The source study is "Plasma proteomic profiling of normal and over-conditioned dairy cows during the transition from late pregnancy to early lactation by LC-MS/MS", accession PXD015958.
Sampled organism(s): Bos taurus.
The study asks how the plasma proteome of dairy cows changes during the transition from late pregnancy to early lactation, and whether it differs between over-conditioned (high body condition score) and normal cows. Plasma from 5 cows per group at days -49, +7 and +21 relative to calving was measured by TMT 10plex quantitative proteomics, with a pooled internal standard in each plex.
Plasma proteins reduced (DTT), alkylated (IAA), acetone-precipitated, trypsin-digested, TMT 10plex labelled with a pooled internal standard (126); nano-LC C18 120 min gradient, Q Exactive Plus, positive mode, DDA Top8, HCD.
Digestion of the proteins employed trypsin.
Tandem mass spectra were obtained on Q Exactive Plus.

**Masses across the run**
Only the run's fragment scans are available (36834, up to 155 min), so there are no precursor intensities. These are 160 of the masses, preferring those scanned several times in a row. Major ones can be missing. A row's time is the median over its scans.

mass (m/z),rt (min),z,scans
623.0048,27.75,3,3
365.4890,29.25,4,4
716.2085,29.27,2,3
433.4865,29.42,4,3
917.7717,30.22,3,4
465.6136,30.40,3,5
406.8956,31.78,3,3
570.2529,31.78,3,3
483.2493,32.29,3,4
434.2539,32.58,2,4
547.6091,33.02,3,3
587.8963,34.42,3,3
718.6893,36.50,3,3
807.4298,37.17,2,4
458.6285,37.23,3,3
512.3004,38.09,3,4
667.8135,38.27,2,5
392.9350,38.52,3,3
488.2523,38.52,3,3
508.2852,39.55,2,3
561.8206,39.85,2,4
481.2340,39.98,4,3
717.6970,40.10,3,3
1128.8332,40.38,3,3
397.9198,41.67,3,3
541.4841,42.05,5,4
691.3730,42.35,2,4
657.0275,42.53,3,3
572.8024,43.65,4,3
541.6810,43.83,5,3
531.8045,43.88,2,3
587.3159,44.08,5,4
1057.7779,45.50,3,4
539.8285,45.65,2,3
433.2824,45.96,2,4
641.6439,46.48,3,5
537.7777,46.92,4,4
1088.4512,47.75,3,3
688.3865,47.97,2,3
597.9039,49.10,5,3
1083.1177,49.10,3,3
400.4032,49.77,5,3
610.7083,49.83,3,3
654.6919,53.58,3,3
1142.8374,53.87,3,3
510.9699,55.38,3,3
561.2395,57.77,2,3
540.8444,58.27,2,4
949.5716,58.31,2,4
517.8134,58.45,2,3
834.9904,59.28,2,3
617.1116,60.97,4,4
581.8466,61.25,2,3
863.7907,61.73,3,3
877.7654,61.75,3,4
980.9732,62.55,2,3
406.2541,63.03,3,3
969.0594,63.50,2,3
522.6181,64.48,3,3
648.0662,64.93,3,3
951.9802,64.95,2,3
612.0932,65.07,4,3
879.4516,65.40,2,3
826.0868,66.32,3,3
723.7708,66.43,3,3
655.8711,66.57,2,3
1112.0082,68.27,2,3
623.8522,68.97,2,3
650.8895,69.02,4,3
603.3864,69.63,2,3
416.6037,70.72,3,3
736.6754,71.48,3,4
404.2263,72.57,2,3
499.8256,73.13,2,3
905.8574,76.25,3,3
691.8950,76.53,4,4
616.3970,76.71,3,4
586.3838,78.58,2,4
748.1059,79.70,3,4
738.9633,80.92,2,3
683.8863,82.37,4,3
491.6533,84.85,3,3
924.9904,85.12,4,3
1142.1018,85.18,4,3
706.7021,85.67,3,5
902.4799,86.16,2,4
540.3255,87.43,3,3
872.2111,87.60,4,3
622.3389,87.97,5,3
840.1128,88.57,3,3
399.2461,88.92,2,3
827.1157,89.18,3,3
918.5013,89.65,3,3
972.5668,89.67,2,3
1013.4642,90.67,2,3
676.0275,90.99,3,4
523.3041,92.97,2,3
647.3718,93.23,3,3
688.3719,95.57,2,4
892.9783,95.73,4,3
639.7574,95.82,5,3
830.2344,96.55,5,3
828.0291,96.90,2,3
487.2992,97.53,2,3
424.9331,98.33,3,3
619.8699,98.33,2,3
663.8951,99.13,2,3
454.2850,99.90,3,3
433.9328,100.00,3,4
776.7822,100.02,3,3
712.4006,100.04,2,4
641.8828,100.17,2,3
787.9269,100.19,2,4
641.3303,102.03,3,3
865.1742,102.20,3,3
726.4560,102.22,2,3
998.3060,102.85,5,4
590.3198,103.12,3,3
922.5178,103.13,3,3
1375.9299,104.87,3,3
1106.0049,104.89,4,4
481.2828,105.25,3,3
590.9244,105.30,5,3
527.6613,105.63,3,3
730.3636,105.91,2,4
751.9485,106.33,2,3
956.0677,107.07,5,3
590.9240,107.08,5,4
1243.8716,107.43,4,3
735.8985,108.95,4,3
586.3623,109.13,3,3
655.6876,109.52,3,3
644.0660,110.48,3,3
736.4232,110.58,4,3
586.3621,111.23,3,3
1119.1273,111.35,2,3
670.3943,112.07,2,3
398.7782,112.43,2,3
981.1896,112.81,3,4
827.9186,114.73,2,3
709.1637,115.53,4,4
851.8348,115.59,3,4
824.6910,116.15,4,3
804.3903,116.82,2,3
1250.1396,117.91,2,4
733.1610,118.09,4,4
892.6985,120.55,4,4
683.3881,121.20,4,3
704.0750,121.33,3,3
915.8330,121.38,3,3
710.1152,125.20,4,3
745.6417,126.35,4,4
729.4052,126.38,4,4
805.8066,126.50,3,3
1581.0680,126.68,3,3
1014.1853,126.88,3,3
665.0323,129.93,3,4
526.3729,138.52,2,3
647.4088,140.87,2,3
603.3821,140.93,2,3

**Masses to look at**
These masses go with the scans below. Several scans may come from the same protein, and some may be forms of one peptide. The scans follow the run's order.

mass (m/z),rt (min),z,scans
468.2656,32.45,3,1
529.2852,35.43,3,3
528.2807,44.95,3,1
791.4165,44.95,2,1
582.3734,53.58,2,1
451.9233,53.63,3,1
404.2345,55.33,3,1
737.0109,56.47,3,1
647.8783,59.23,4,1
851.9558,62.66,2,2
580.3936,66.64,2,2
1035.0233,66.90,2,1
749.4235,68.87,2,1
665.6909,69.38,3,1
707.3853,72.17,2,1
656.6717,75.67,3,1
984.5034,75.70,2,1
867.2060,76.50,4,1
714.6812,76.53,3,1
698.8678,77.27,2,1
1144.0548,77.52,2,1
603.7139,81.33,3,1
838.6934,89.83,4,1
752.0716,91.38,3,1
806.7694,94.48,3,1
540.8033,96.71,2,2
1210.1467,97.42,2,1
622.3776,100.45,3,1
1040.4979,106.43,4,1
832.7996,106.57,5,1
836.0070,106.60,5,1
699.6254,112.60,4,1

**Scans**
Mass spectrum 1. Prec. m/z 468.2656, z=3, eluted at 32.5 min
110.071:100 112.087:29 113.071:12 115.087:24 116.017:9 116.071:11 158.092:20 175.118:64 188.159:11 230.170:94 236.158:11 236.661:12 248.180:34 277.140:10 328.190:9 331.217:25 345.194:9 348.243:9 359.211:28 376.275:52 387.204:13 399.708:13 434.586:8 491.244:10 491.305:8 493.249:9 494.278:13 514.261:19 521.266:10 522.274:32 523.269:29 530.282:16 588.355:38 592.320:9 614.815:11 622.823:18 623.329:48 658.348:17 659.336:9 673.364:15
Annotation: 376.28 = y1, 491.31 = y2, 588.36 = y3, 359.21 = b1, 522.27 = b2, 659.34 = b3, 514.26 = b6++, 399.71 = b4-NH3++, 331.22 = a1, 494.28 = a2, 110.07 = immonium H, 112.09 = immonium R-NH3, 230.17 = whole tag
Proposed peptide: (tmt)-EYHRPDK(tmt) (99%)

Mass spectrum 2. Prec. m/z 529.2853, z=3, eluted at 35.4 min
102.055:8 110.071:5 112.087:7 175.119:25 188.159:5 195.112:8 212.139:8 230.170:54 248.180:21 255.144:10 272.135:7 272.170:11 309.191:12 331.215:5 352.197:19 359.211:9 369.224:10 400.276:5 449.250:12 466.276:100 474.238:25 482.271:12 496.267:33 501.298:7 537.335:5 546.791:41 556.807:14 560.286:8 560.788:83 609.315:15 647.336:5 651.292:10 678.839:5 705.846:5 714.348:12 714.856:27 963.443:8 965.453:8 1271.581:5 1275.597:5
Annotation: 175.12 = y1, 272.17 = y2, 369.22 = y3, 466.28 = y4, 556.81 = y7++, 359.21 = b1, 474.24 = b2, 496.27 = b4++, 560.79 = b5++, 609.32 = b6++, 255.14 = y2-NH3, 352.20 = y3-NH3, 449.25 = y4-NH3, 331.22 = a1, 195.11 = internal PP, 647.34 = internal C(cam)K(tmt)E, 102.06 = immonium E, 112.09 = immonium R-NH3, 230.17 = whole tag
Proposed peptide: (tmt)-EDC(cam)K(tmt)EPPPR (99%)

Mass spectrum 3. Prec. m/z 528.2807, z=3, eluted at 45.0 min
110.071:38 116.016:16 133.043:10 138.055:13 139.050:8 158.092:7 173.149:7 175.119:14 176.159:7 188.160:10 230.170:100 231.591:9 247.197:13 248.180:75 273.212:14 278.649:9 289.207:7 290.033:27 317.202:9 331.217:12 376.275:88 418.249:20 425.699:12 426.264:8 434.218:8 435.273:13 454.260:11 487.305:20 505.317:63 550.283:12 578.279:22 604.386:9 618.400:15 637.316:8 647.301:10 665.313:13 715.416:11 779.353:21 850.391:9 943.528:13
Annotation: 376.28 = y1, 505.32 = y2, 618.40 = y3, 331.22 = b1, 418.25 = b2, 578.28 = b3, 665.31 = b4, 779.35 = b5, 850.39 = b6, 487.31 = y2-H2O, 715.42 = y4-NH3, 647.30 = b4-H2O, 550.28 = a3, 637.32 = a4, 133.04 = immonium C(cam), 230.17 = whole tag
Proposed peptide: (tmt)-TSC(cam)SNANLEK(tmt) as its M+1 isotope (98%)

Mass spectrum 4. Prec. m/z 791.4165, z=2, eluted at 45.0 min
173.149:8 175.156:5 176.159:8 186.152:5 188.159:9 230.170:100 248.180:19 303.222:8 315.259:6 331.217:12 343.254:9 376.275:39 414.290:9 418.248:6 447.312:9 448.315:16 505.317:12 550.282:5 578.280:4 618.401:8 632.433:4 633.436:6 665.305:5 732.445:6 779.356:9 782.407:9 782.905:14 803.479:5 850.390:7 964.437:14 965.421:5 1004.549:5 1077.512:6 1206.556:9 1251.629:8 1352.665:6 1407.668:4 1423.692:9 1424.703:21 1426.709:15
Annotation: 376.28 = y1, 505.32 = y2, 618.40 = y3, 732.45 = y4, 803.48 = y5, 1004.55 = y7, 1251.63 = y9, 331.22 = b1, 418.25 = b2, 578.28 = b3, 665.31 = b4, 779.36 = b5, 850.39 = b6, 964.44 = b7, 1077.51 = b8, 1206.56 = b9, 303.22 = a1, 550.28 = a3, 782.41 = prec-H2O++, 782.91 = prec-NH3++, 230.17 = whole tag
Proposed peptide: (tmt)-TSC(cam)SNANLEK(tmt) (99%)

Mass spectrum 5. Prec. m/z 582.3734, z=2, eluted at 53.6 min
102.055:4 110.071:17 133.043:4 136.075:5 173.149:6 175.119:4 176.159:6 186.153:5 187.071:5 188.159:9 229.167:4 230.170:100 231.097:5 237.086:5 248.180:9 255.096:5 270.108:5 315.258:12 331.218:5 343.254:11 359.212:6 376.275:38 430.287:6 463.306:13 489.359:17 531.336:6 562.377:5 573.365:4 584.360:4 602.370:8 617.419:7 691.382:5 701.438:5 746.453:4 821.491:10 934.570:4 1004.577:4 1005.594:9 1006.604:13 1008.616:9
Annotation: 376.28 = y1, 463.31 = y2, 562.38 = y3, 821.49 = y6, 343.25 = b1, 430.29 = b2, 531.34 = b3, 602.37 = b4, 701.44 = b5, 584.36 = b4-H2O, 315.26 = a1, 573.37 = prec-H2O++, 230.17 = whole tag
Proposed peptide: (tmt)-ISTAVSK(tmt) (99%)

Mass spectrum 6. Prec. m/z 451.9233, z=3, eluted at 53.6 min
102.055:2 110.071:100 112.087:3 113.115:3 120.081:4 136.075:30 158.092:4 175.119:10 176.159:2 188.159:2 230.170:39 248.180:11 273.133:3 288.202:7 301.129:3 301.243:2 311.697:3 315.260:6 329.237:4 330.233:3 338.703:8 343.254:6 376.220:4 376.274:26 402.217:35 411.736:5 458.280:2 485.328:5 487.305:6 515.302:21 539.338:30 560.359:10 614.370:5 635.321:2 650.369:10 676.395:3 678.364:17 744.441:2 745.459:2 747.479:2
Annotation: 376.27 = y1, 539.34 = y2, 676.40 = y3, 338.70 = y3++, 402.22 = b2, 515.30 = b3, 678.36 = b4, 487.31 = a3, 650.37 = a4, 273.13 = internal YH-CO, 301.13 = internal YH, 110.07 = immonium H, 136.08 = immonium Y, 230.17 = whole tag
Proposed peptide: (tmt)-GDLYHYK(tmt) (98%)

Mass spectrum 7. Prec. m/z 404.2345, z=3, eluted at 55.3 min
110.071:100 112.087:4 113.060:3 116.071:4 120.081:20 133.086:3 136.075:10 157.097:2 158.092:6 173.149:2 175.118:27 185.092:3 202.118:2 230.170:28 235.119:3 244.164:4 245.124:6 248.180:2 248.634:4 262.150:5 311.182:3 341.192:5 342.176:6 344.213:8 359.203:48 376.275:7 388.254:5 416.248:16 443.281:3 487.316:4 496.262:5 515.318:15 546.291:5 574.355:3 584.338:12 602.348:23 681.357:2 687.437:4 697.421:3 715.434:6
Annotation: 175.12 = y1, 262.15 = y2, 359.20 = y3, 496.26 = y4, 248.63 = y4++, 416.25 = b1, 515.32 = b2, 602.35 = b3, 715.43 = b4, 158.09 = y1-NH3, 245.12 = y2-NH3, 341.19 = y3-H2O, 342.18 = y3-NH3, 584.34 = b3-H2O, 697.42 = b4-H2O, 388.25 = a1, 574.36 = a3, 687.44 = a4, 157.10 = internal PS-CO, 185.09 = internal PS, 235.12 = internal HP, 110.07 = immonium H, 112.09 = immonium R-NH3, 230.17 = whole tag
Proposed peptide: (tmt)-WVSLHPSR (99%)

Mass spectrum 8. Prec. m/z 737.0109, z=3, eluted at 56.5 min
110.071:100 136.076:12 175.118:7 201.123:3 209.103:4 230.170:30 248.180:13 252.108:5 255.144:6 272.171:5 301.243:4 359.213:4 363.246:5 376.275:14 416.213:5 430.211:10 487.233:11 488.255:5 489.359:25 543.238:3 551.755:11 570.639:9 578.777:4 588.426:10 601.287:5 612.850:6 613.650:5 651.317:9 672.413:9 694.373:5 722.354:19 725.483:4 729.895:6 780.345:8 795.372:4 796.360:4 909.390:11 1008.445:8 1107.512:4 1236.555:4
Annotation: 175.12 = y1, 272.17 = y2, 780.35 = y6, 909.39 = y7, 1008.45 = y8, 1107.51 = y9, 1236.56 = y10, 359.21 = b1, 488.26 = b2, 651.32 = b3, 722.35 = b4, 430.21 = b5++, 487.23 = b6++, 551.76 = b7++, 601.29 = b8++, 255.14 = y2-NH3, 543.24 = b7-NH3++, 209.10 = internal AH, 252.11 = internal HN, 110.07 = immonium H, 136.08 = immonium Y, 230.17 = whole tag
Proposed peptide: (tmt)-EEYAHNEVVEYAC(cam)NPR (99%)

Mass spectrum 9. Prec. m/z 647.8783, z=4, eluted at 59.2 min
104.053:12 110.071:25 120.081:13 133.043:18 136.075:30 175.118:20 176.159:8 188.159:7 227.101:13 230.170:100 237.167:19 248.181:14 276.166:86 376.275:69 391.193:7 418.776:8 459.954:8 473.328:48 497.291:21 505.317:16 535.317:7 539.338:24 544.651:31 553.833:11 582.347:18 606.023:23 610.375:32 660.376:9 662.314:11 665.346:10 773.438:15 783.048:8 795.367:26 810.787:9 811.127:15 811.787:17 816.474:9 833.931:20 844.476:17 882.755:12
Annotation: 376.28 = y1, 539.34 = y2, 610.38 = y3, 773.44 = y4, 844.48 = y5, 816.47 = b8++, 544.65 = b8+++, 582.35 = b9+++, 606.02 = b10+++, 660.38 = b11+++, 133.04 = immonium C(cam), 136.08 = immonium Y, 230.17 = whole tag
Proposed peptide: (tmt)-K(tmt)ETAC(cam)K(tmt)PEIAYAYK(tmt) (90%)

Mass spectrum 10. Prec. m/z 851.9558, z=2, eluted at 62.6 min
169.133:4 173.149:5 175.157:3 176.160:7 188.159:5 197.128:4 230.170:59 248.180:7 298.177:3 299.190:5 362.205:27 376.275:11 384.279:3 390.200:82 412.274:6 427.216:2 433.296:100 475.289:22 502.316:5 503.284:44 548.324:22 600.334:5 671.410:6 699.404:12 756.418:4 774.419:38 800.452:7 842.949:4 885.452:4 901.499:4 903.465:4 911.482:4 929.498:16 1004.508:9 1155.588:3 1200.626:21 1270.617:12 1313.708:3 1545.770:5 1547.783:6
Annotation: 376.28 = y1, 433.30 = y2, 548.32 = y3, 774.42 = y5, 903.47 = y6, 1004.51 = y7, 1200.63 = y9, 1313.71 = y10, 390.20 = b1, 503.28 = b2, 600.33 = b3, 699.40 = b4, 800.45 = b5, 929.50 = b6, 1155.59 = b8, 1270.62 = b9, 885.45 = y6-H2O, 911.48 = b6-H2O, 362.21 = a1, 475.29 = a2, 671.41 = a4, 901.50 = a6, 842.95 = prec-H2O++, 169.13 = internal PV-CO, 197.13 = internal PV, 298.18 = internal PVT, 427.22 = internal PVTE, 230.17 = whole tag
Proposed peptide: (tmt)-C(cam)LPVTEPEN(deam)GK(tmt) (99%)

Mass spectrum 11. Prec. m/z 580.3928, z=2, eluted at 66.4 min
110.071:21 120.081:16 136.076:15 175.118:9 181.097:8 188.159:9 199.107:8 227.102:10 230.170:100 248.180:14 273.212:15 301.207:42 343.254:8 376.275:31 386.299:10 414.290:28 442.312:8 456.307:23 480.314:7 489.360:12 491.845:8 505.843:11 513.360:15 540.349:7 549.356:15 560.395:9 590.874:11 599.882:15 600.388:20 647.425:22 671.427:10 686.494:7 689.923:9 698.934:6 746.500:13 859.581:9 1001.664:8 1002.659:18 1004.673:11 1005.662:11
Annotation: 376.28 = y1, 489.36 = y2, 560.40 = y3, 647.43 = y4, 746.50 = y5, 859.58 = y6, 301.21 = b1, 414.29 = b2, 513.36 = b3, 600.39 = b4, 671.43 = b5, 273.21 = a1, 386.30 = a2, 230.17 = whole tag
Proposed peptide: (tmt)-AIVSALK(tmt) (99%)

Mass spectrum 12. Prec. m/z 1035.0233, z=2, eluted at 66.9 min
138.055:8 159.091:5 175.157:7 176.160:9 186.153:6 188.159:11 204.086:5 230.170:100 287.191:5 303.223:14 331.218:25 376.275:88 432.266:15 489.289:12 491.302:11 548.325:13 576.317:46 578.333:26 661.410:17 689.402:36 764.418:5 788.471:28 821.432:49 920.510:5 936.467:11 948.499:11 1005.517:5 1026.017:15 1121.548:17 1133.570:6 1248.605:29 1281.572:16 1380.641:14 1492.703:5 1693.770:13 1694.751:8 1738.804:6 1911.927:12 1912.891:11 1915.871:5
Annotation: 376.28 = y1, 491.30 = y2, 578.33 = y3, 764.42 = y4, 821.43 = y5, 936.47 = y6, 1121.55 = y8, 1281.57 = y9, 1380.64 = y10, 331.22 = b1, 432.27 = b2, 489.29 = b3, 576.32 = b4, 689.40 = b5, 788.47 = b6, 948.50 = b7, 1005.52 = b8, 1133.57 = b9, 1248.61 = b10, 1693.77 = b14, 303.22 = a1, 548.33 = a4, 661.41 = a5, 920.51 = a7, 1026.02 = prec-H2O++, 159.09 = immonium W, 230.17 = whole tag
Proposed peptide: (tmt)-TTGSIVC(cam)GQDGWSDK(tmt) (99%)

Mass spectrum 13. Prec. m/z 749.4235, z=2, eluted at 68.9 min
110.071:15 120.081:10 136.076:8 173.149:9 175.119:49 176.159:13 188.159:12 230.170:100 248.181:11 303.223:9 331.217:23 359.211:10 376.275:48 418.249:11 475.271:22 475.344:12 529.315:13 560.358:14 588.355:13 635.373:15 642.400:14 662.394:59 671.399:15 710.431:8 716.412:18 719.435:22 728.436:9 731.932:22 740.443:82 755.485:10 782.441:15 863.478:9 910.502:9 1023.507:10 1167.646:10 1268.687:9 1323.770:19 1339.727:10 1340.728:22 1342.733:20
Annotation: 376.28 = y1, 475.34 = y2, 635.37 = y3, 782.44 = y4, 910.50 = y5, 1167.65 = y8, 331.22 = b1, 418.25 = b2, 475.27 = b3, 588.36 = b4, 716.41 = b5, 863.48 = b6, 1023.51 = b7, 303.22 = a1, 560.36 = a4, 120.08 = immonium F, 230.17 = whole tag
Proposed peptide: (tmt)-TSGIQFC(cam)VK(tmt) (90%)

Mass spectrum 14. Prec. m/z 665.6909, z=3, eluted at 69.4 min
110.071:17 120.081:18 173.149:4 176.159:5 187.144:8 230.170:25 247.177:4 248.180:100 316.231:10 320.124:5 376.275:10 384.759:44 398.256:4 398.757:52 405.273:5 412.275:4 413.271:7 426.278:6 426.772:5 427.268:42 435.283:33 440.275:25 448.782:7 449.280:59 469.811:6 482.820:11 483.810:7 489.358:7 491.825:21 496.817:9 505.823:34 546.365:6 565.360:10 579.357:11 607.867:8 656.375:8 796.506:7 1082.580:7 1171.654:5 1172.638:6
Annotation: 376.28 = y1, 489.36 = y2, 412.28 = b2-H2O, 110.07 = immonium H, 120.08 = immonium F, 230.17 = whole tag
Proposed peptide: (tmt)-ISTSEEVC(cam)SFHLK(tmt) (60%)

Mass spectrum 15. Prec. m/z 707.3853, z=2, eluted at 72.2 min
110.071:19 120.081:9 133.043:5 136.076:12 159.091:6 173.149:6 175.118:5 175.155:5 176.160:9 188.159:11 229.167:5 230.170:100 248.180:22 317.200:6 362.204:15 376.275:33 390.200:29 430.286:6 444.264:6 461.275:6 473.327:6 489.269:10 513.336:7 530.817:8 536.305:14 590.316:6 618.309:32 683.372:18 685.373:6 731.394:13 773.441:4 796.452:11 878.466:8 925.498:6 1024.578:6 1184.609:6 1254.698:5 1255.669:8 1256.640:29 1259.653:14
Annotation: 376.28 = y1, 536.31 = y2, 683.37 = y3, 796.45 = y4, 925.50 = y5, 390.20 = b1, 489.27 = b2, 618.31 = b3, 731.39 = b4, 878.47 = b5, 362.20 = a1, 461.28 = a2, 590.32 = a3, 120.08 = immonium F, 133.04 = immonium C(cam), 230.17 = whole tag
Proposed peptide: (tmt)-C(cam)VEIFC(cam)K(tmt) (99%)

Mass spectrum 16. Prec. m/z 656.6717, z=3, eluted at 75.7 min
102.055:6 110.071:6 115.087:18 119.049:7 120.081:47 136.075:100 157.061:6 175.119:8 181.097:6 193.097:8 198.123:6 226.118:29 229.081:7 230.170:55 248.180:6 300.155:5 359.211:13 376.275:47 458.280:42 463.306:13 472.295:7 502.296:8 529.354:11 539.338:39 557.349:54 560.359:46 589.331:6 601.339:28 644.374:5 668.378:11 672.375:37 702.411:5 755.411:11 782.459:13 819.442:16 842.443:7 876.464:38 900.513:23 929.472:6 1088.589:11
Annotation: 376.28 = y1, 539.34 = y2, 668.38 = y3, 755.41 = y4, 842.44 = y5, 929.47 = y6, 359.21 = b1, 472.30 = b2, 601.34 = b3, 672.38 = b4, 819.44 = b5, 876.46 = b6, 102.06 = immonium E, 120.08 = immonium F, 136.08 = immonium Y, 230.17 = whole tag
Proposed peptide: (tmt)-EIEAFGYSSSEYK(tmt) (99%)

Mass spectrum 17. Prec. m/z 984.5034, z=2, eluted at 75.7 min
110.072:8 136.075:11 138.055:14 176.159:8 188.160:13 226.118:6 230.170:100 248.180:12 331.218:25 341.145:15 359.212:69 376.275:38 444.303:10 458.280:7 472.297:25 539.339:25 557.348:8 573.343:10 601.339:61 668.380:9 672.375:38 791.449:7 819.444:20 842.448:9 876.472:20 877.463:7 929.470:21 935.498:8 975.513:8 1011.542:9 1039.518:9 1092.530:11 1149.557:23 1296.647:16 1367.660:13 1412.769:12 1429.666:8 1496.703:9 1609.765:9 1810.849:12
The same neutral mass as scan 16, at another charge and at about the same time. The peaks in common include that scan's b4, b5, b6, y1, y2, y3, y5 and y6.
Annotation: 376.28 = y1, 539.34 = y2, 668.38 = y3, 842.45 = y5, 929.47 = y6, 1092.53 = y7, 1149.56 = y8, 1296.65 = y9, 1367.66 = y10, 1496.70 = y11, 1609.77 = y12, 359.21 = b1, 472.30 = b2, 601.34 = b3, 672.38 = b4, 819.44 = b5, 876.47 = b6, 1039.52 = b7, 1429.67 = b11, 331.22 = a1, 444.30 = a2, 573.34 = a3, 791.45 = a5, 975.51 = prec-H2O++, 136.08 = immonium Y, 230.17 = whole tag
Proposed peptide: (tmt)-EIEAFGYSSSEYK(tmt) (99%)

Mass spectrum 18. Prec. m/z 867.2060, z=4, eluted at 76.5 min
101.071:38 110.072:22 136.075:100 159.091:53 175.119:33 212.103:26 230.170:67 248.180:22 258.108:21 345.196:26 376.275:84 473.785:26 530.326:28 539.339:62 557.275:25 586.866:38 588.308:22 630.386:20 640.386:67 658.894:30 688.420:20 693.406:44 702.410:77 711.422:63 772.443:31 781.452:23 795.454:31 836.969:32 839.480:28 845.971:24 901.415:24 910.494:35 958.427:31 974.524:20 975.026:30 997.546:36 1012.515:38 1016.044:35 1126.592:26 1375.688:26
Annotation: 376.28 = y1, 539.34 = y2, 640.39 = y3, 711.42 = y4, 839.48 = y5, 997.55 = y7, 1126.59 = y8, 473.79 = b4++, 530.33 = b5++, 586.87 = b6++, 630.39 = b7++, 658.89 = b8++, 702.41 = b9++, 795.45 = b10++, 845.97 = b11++, 910.49 = b12++, 974.52 = b13++, 693.41 = y4-H2O, 836.97 = b11-H2O++, 1016.04 = b14-H2O++, 258.11 = internal EQ, 101.07 = immonium Q, 136.08 = immonium Y, 159.09 = immonium W, 230.17 = whole tag, 975.03 = b13++ 13C
Proposed peptide: (tmt)-K(tmt)ETEILSGSWTEQTYQEGTQATYK(tmt) (99%)

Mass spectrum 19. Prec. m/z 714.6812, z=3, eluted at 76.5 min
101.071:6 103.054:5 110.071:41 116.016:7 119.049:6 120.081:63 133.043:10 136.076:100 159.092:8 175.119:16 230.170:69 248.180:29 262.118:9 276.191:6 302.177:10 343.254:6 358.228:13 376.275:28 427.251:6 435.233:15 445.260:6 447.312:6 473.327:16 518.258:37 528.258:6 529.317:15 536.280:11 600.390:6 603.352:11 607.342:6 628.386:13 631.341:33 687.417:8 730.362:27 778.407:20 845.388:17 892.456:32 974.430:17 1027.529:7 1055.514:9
Annotation: 175.12 = y1, 435.23 = y3, 536.28 = y4, 730.36 = y6, 845.39 = y7, 974.43 = y8, 358.23 = b1, 518.26 = b2, 631.34 = b3, 778.41 = b4, 892.46 = b5, 1055.51 = b6, 603.35 = a3, 262.12 = internal FN, 101.07 = immonium Q, 110.07 = immonium H, 120.08 = immonium F, 133.04 = immonium C(cam), 136.08 = immonium Y, 230.17 = whole tag
Proposed peptide: (tmt)-QC(cam)IFNYLEN(deam)GHTPYR (99%)

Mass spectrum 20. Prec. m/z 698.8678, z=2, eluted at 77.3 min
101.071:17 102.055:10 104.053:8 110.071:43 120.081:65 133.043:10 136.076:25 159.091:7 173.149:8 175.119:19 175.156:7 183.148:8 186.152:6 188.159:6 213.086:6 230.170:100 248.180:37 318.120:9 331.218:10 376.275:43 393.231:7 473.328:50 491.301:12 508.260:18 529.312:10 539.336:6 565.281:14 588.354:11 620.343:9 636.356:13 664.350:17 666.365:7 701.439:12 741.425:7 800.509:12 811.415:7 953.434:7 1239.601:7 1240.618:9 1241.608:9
Annotation: 175.12 = y1, 953.43 = y8, 331.22 = b1, 588.35 = b4, 701.44 = b5, 800.51 = b6, 318.12 = y2-NH3, 473.33 = a3, 104.05 = immonium M, 133.04 = immonium C(cam), 230.17 = whole tag
Proposed peptide: (tmt)-TLGSIVMMC(cam)R (99%)

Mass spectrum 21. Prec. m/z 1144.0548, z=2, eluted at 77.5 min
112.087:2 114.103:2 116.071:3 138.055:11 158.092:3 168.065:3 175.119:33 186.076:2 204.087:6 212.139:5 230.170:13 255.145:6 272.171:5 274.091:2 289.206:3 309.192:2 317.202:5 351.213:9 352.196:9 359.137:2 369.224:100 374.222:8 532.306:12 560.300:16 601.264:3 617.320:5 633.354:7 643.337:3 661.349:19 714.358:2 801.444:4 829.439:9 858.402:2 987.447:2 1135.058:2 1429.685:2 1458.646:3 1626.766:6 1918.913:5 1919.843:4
Annotation: 175.12 = y1, 272.17 = y2, 369.22 = y3, 858.40 = y7, 987.45 = y8, 1626.77 = y14, 317.20 = b1, 374.22 = b2, 560.30 = b3, 661.35 = b4, 829.44 = b6, 1429.69 = b11, 158.09 = y1-NH3, 255.15 = y2-NH3, 351.21 = y3-H2O, 352.20 = y3-NH3, 643.34 = b4-H2O, 289.21 = a1, 532.31 = a3, 633.35 = a4, 801.44 = a6, 1135.06 = prec-H2O++, 359.14 = internal PTC(cam), 601.26 = internal PTC(cam)IE, 112.09 = immonium R-NH3, 230.17 = whole tag
Proposed peptide: (tmt)-SGWTPAPTC(cam)IEITC(cam)DPPR (99%)

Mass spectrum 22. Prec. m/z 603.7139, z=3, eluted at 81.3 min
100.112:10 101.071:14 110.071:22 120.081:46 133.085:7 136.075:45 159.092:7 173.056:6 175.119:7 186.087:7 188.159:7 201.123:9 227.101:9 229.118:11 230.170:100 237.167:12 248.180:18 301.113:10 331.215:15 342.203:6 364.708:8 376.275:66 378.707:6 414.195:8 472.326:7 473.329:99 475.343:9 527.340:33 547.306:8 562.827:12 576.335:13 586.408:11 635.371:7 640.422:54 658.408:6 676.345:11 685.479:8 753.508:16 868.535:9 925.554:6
Annotation: 376.28 = y1, 473.33 = y2, 237.17 = y2++, 586.41 = y3, 685.48 = y4, 331.22 = b1, 527.34 = b3, 640.42 = b4, 753.51 = b5, 868.54 = b6, 925.55 = b7, 173.06 = internal N(deam)G, 186.09 = internal GQ, 201.12 = internal LN(deam)-CO, 229.12 = internal LN(deam), 301.11 = internal N(deam)GQ, 342.20 = internal ILN(deam), 414.20 = internal LN(deam)GQ, 101.07 = immonium Q, 230.17 = whole tag
Proposed peptide: (tmt)-TPVILN(deam)GQAVLPK(tmt) (99%)

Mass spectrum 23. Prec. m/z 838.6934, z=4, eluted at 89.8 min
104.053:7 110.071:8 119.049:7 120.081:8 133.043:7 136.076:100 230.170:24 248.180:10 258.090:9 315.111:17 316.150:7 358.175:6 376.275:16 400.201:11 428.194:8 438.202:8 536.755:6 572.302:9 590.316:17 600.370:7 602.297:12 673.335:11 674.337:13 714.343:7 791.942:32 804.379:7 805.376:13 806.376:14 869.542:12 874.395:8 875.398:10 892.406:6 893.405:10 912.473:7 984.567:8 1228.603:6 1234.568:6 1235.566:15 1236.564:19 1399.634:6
Annotation: 376.28 = y1, 600.37 = y3, 869.54 = y6, 984.57 = y7, 791.94 = y12++, 590.32 = b3, 912.47 = b6, 1228.60 = b9, 572.30 = b3-H2O, 258.09 = internal PC(cam), 315.11 = internal PC(cam)G, 358.18 = internal PPY, 428.19 = internal GLPC(cam), 714.34 = internal PPYIQN(deam), 110.07 = immonium H, 133.04 = immonium C(cam), 136.08 = immonium Y, 230.17 = whole tag
Proposed peptide: (tmt)-WSSPPQC(cam)VGLPC(cam)GLPPYIQN(deam)GVISHK(tmt) as its M+1 isotope (90%)

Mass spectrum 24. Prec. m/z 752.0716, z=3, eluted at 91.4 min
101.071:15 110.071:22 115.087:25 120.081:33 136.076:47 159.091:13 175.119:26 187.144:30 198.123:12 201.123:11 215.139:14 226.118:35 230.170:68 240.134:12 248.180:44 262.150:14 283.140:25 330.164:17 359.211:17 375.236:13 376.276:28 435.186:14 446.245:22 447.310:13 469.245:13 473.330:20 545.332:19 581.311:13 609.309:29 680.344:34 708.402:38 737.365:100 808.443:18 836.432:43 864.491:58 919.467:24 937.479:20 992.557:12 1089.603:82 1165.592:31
Annotation: 175.12 = y1, 262.15 = y2, 375.24 = y3, 708.40 = y6, 864.49 = y8, 992.56 = y9, 1089.60 = y10, 359.21 = b1, 446.25 = b2, 609.31 = b3, 680.34 = b4, 737.37 = b5, 836.43 = b6, 937.48 = b7, 1165.59 = b9, 919.47 = b7-H2O, 581.31 = a3, 808.44 = a6, 187.14 = internal TL-CO, 198.12 = internal PQ-CO, 201.12 = internal VT, 215.14 = internal TL, 226.12 = internal PQ, 283.14 = internal PQG, 330.16 = internal TLD, 101.07 = immonium Q, 136.08 = immonium Y, 230.17 = whole tag
Proposed peptide: (tmt)-ESYAGVTLDPQGVYGIISR (99%)

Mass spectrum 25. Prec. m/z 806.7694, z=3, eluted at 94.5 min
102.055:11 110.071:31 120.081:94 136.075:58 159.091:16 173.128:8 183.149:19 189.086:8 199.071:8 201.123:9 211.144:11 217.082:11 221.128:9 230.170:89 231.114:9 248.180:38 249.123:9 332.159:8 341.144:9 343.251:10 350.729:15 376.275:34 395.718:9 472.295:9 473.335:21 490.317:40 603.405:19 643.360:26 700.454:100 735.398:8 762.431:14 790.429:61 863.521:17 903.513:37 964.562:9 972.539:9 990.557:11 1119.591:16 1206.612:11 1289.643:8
Annotation: 376.28 = y1, 490.32 = y2, 603.41 = y3, 700.45 = y4, 350.73 = y4++, 863.52 = y5, 964.56 = y6, 343.25 = b1, 472.30 = b2, 643.36 = b4, 790.43 = b5, 903.51 = b6, 990.56 = b7, 1119.59 = b8, 1206.61 = b9, 972.54 = b7-H2O, 1289.64 = b10-H2O, 762.43 = a5, 173.13 = internal LS-CO, 183.15 = internal PL-CO, 189.09 = internal ST, 199.07 = internal SE-H2O, 201.12 = internal LS, 211.14 = internal PL, 217.08 = internal SE, 221.13 = internal TF-CO, 231.11 = internal TF-H2O, 249.12 = internal TF, 102.06 = immonium E, 120.08 = immonium F, 136.08 = immonium Y, 230.17 = whole tag
Proposed peptide: (tmt)-IENGFLSESTFTYPLNK(tmt) (99%)

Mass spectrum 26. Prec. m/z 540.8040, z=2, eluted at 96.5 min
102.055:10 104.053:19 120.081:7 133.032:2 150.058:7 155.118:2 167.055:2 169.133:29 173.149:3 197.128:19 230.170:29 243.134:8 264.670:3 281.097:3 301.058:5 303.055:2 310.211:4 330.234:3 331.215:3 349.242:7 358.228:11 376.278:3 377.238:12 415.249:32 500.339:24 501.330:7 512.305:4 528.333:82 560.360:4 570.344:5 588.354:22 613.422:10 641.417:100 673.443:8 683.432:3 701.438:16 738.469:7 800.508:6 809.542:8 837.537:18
Compared with scan 20, this peptide measures about 316.13 Da lighter. Shared peaks include scan 20's b1, b4, b5 and b6.
Annotation: 150.06 = y1, 281.10 = y2, 331.22 = b1, 501.33 = b3, 588.35 = b4, 701.44 = b5, 800.51 = b6, 570.34 = b4-H2O, 683.43 = b5-H2O, 560.36 = a4, 673.44 = a5, 104.05 = immonium M, 230.17 = whole tag
Proposed peptide: (tmt)-TLGSIVMM (99%)

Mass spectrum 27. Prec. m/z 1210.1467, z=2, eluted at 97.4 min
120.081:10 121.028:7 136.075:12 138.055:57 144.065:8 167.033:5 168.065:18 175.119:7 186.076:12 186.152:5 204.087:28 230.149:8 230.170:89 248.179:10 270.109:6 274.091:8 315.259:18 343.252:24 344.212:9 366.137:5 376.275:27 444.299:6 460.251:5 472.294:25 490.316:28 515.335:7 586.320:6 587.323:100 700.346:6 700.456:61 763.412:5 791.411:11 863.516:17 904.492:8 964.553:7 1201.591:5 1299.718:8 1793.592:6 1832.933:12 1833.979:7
Against scan 25, the neutral mass is about 0.99 Da heavier. Shared peaks include that scan's b1, b2, y1, y2, y4, y5 and y6. Moved by the same mass: that scan's b5 to 791.41, b6 to 904.49.
Annotation: 376.28 = y1, 490.32 = y2, 700.46 = y4, 863.52 = y5, 964.55 = y6, 1299.72 = y9, 1832.93 = y14, 343.25 = b1, 472.29 = b2, 587.32 = b3, 791.41 = b5, 904.49 = b6, 315.26 = a1, 444.30 = a2, 763.41 = a5, 120.08 = immonium F, 136.08 = immonium Y, 230.17 = whole tag
Proposed peptide: (tmt)-IEN(deam)GFLSESTFTYPLNK(tmt) (99%)

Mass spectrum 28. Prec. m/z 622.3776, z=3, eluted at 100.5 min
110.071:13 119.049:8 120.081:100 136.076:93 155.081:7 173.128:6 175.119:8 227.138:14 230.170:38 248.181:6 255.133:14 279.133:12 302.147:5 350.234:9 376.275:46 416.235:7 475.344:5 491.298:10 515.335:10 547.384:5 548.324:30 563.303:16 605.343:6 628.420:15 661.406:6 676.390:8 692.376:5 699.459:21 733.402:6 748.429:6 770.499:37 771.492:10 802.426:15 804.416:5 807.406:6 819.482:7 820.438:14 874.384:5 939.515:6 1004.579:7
Annotation: 376.28 = y1, 491.30 = y2, 548.32 = y3, 661.41 = y4, 748.43 = y5, 515.34 = b3, 628.42 = b4, 699.46 = b5, 770.50 = b6, 1004.58 = b8, 136.08 = immonium Y, 230.17 = whole tag
Proposed peptide: (tmt)-TLAIAAYALSLGDK(tmt) (99%)

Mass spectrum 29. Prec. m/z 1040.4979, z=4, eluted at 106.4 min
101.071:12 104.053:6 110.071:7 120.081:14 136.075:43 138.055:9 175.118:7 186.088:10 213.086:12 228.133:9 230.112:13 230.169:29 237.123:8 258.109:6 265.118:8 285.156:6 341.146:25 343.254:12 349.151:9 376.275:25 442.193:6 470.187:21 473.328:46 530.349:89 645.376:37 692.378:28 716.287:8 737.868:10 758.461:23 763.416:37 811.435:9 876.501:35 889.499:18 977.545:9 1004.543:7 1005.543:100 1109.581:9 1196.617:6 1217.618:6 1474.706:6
Annotation: 376.28 = y1, 473.33 = y2, 530.35 = y3, 645.38 = y4, 758.46 = y5, 889.50 = y6, 1109.58 = y8, 1196.62 = y9, 343.25 = b1, 692.38 = b4, 763.42 = b5, 876.50 = b6, 1005.54 = b7, 1217.62 = b9, 977.55 = a7, 186.09 = internal GQ, 213.09 = internal PD, 228.13 = internal QV, 230.11 = internal QE-CO, 237.12 = internal YT-CO, 258.11 = internal QE, 265.12 = internal YT, 285.16 = internal GQV, 341.15 = internal PDQ, 349.15 = internal YGQ, 470.19 = internal EPDQ, 101.07 = immonium Q, 104.05 = immonium M, 120.08 = immonium F, 136.08 = immonium Y, 230.17 = whole tag
Proposed peptide: (tmt)-IFSDALEPDQEYTYGQVVQFEC(cam)NSGYMLDGPK(tmt) (90%)

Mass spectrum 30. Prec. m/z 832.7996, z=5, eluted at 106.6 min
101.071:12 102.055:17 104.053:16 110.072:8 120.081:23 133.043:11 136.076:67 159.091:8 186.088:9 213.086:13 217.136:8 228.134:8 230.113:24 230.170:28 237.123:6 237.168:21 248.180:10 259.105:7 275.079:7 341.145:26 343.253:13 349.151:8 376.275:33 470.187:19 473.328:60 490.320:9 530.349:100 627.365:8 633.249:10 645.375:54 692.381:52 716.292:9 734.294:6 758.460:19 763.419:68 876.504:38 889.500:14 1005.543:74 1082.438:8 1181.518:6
Annotation: 376.28 = y1, 473.33 = y2, 237.17 = y2++, 530.35 = y3, 645.38 = y4, 758.46 = y5, 889.50 = y6, 343.25 = b1, 490.32 = b2, 692.38 = b4, 763.42 = b5, 876.50 = b6, 1005.54 = b7, 627.37 = y4-H2O, 186.09 = internal GQ, 213.09 = internal PD, 228.13 = internal QV, 259.11 = internal NSG, 275.08 = internal C(cam)N, 341.15 = internal PDQ, 349.15 = internal YGQ, 470.19 = internal EPDQ, 633.25 = internal PDQEY, 734.29 = internal PDQEYT, 101.07 = immonium Q, 102.06 = immonium E, 104.05 = immonium M, 120.08 = immonium F, 133.04 = immonium C(cam), 136.08 = immonium Y, 230.17 = whole tag
Proposed peptide: (tmt)-IFSDALEPDQEYTYGQVVQFEC(cam)NSGYMLDGPK(tmt) as its M+1 isotope (70%); else (tmt)-IFSDALEPDQEYTYGQVVQFEC(cam)N(deam)SGYMLDGPK(tmt) (10%)
The extra dalton could be deamidation or an isotope peak.

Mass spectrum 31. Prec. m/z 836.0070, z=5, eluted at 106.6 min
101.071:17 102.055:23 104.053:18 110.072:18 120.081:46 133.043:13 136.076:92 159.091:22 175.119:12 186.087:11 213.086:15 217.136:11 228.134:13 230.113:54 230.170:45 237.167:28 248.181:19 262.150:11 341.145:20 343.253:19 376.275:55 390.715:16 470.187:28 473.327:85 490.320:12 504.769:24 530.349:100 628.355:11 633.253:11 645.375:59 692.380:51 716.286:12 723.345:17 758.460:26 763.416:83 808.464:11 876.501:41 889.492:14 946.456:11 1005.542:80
Annotation: 376.28 = y1, 473.33 = y2, 237.17 = y2++, 530.35 = y3, 645.38 = y4, 758.46 = y5, 889.49 = y6, 343.25 = b1, 490.32 = b2, 692.38 = b4, 763.42 = b5, 876.50 = b6, 1005.54 = b7, 628.36 = y4-NH3, 186.09 = internal GQ, 228.13 = internal QV, 101.07 = immonium Q, 102.06 = immonium E, 104.05 = immonium M, 120.08 = immonium F, 133.04 = immonium C(cam), 136.08 = immonium Y, 230.17 = whole tag
Proposed peptide: (tmt)-IFSDALEP(ox)DQEYTYGQVVQFEC(cam)NSGYMLDGPK(tmt) as its M+1 isotope (60%); else (tmt)-IFSDALEPDQEYTYGQVVQFEC(cam)NSGYM(ox)LDGPK(tmt) as its M+1 isotope (25%)
Localization is not certain.

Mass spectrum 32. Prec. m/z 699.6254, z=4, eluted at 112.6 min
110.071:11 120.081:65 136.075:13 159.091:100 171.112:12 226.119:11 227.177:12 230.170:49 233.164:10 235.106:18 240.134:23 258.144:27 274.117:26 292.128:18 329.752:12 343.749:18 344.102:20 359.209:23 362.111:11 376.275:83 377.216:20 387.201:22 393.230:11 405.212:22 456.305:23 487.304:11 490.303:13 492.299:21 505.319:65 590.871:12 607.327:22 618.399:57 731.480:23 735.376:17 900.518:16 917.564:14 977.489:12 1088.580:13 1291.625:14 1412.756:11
Annotation: 376.28 = y1, 505.32 = y2, 618.40 = y3, 731.48 = y4, 917.56 = y5, 393.23 = b1, 492.30 = b2, 607.33 = b3, 735.38 = b4, 977.49 = b6, 1291.63 = b9, 487.30 = y2-H2O, 344.10 = internal C(cam)NS-H2O, 362.11 = internal C(cam)NS, 136.08 = immonium Y, 159.09 = immonium W, 230.17 = whole tag
Proposed peptide: (tmt)-YVDQNQNSIC(cam)NSLLWLIEK(tmt) (50%); else (tmt)-YVDQNQNSIC(cam)NSLLWLLEK(tmt) (50%)
Mass alone cannot separate the I and L versions.

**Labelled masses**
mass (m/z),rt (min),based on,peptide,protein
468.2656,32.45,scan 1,(tmt)-EYHRPDK(tmt),Complement C5 (F1MY85)
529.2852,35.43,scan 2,(tmt)-EDC(cam)K(tmt)EPPPR,CFH
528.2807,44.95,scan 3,(tmt)-TSC(cam)SNANLEK(tmt) as its M+1 isotope,Complement C5 (F1MY85)
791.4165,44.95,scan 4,(tmt)-TSC(cam)SNANLEK(tmt),Complement C5 (F1MY85)
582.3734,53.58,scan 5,(tmt)-ISTAVSK(tmt),Complement C5 (F1MY85)
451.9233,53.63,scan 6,(tmt)-GDLYHYK(tmt),Complement C5 (F1MY85)
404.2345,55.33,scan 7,(tmt)-WVSLHPSR,CFH
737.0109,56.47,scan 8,(tmt)-EEYAHNEVVEYAC(cam)NPR,CFH
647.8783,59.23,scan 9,(tmt)-K(tmt)ETAC(cam)K(tmt)PEIAYAYK(tmt),Complement C5 (F1MY85)
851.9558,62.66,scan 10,(tmt)-C(cam)LPVTEPEN(deam)GK(tmt),CFH
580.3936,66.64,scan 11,(tmt)-AIVSALK(tmt),Complement C5 (F1MY85)
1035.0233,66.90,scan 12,(tmt)-TTGSIVC(cam)GQDGWSDK(tmt),CFH
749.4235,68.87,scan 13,(tmt)-TSGIQFC(cam)VK(tmt),Complement C5 (F1MY85)
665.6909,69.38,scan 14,(tmt)-ISTSEEVC(cam)SFHLK(tmt) (uncertain),"Complement C5 (F1MY85), if the peptide is right"
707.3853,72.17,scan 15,(tmt)-C(cam)VEIFC(cam)K(tmt),CFH
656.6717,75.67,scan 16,(tmt)-EIEAFGYSSSEYK(tmt),Complement C5 (F1MY85)
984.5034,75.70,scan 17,(tmt)-EIEAFGYSSSEYK(tmt),Complement C5 (F1MY85)
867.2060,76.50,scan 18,(tmt)-K(tmt)ETEILSGSWTEQTYQEGTQATYK(tmt),CFH
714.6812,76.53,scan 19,(tmt)-QC(cam)IFNYLEN(deam)GHTPYR,CFH
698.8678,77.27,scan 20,(tmt)-TLGSIVMMC(cam)R,CFH
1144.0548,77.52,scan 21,(tmt)-SGWTPAPTC(cam)IEITC(cam)DPPR,CFH
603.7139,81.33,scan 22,(tmt)-TPVILN(deam)GQAVLPK(tmt),CFH
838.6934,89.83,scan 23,(tmt)-WSSPPQC(cam)VGLPC(cam)GLPPYIQN(deam)GVISHK(tmt) as its M+1 isotope,a variant or close relative of CFH
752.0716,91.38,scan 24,(tmt)-ESYAGVTLDPQGVYGIISR,Complement C5 (F1MY85)
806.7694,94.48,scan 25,(tmt)-IENGFLSESTFTYPLNK(tmt),CFH
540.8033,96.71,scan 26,(tmt)-TLGSIVMM,CFH
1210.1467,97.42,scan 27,(tmt)-IEN(deam)GFLSESTFTYPLNK(tmt),CFH
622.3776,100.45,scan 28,(tmt)-TLAIAAYALSLGDK(tmt),Complement C5 (F1MY85)
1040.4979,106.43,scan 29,(tmt)-IFSDALEPDQEYTYGQVVQFEC(cam)NSGYMLDGPK(tmt),CFH
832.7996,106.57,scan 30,(tmt)-IFSDALEPDQEYTYGQVVQFEC(cam)NSGYMLDGPK(tmt) as its M+1 isotope (uncertain),"CFH, if the peptide is right"
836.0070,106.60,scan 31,(tmt)-IFSDALEP(ox)DQEYTYGQVVQFEC(cam)NSGYMLDGPK(tmt) as its M+1 isotope (site uncertain),CFH
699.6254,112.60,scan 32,(tmt)-YVDQNQNSIC(cam)NSLLWLIEK(tmt) (I or L uncertain),Complement C5 (F1MY85)

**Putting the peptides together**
- Scans 1, 3, 4, 5, 6, 9, 11, 13, 16, 17, 24, 28 and 32: 11 peptides of Complement C5 (C5, F1MY85). These scans cover residues 850-858, 937-955, 1092-1110, 1164-1170, 1187-1200, 1207-1213, 1321-1327, 1386-1398, 1495-1501, 1547-1560 and 1602-1611 of its 1677 residues. Scan 14 may belong here too.
- Scans 2, 7, 8, 10, 12, 15, 18, 19, 20, 21, 22, 23, 25, 26, 27, 29 and 31: 15 peptides of Complement factor H (CFH, Q28085) or of its close relatives. Scan 30 may belong here too.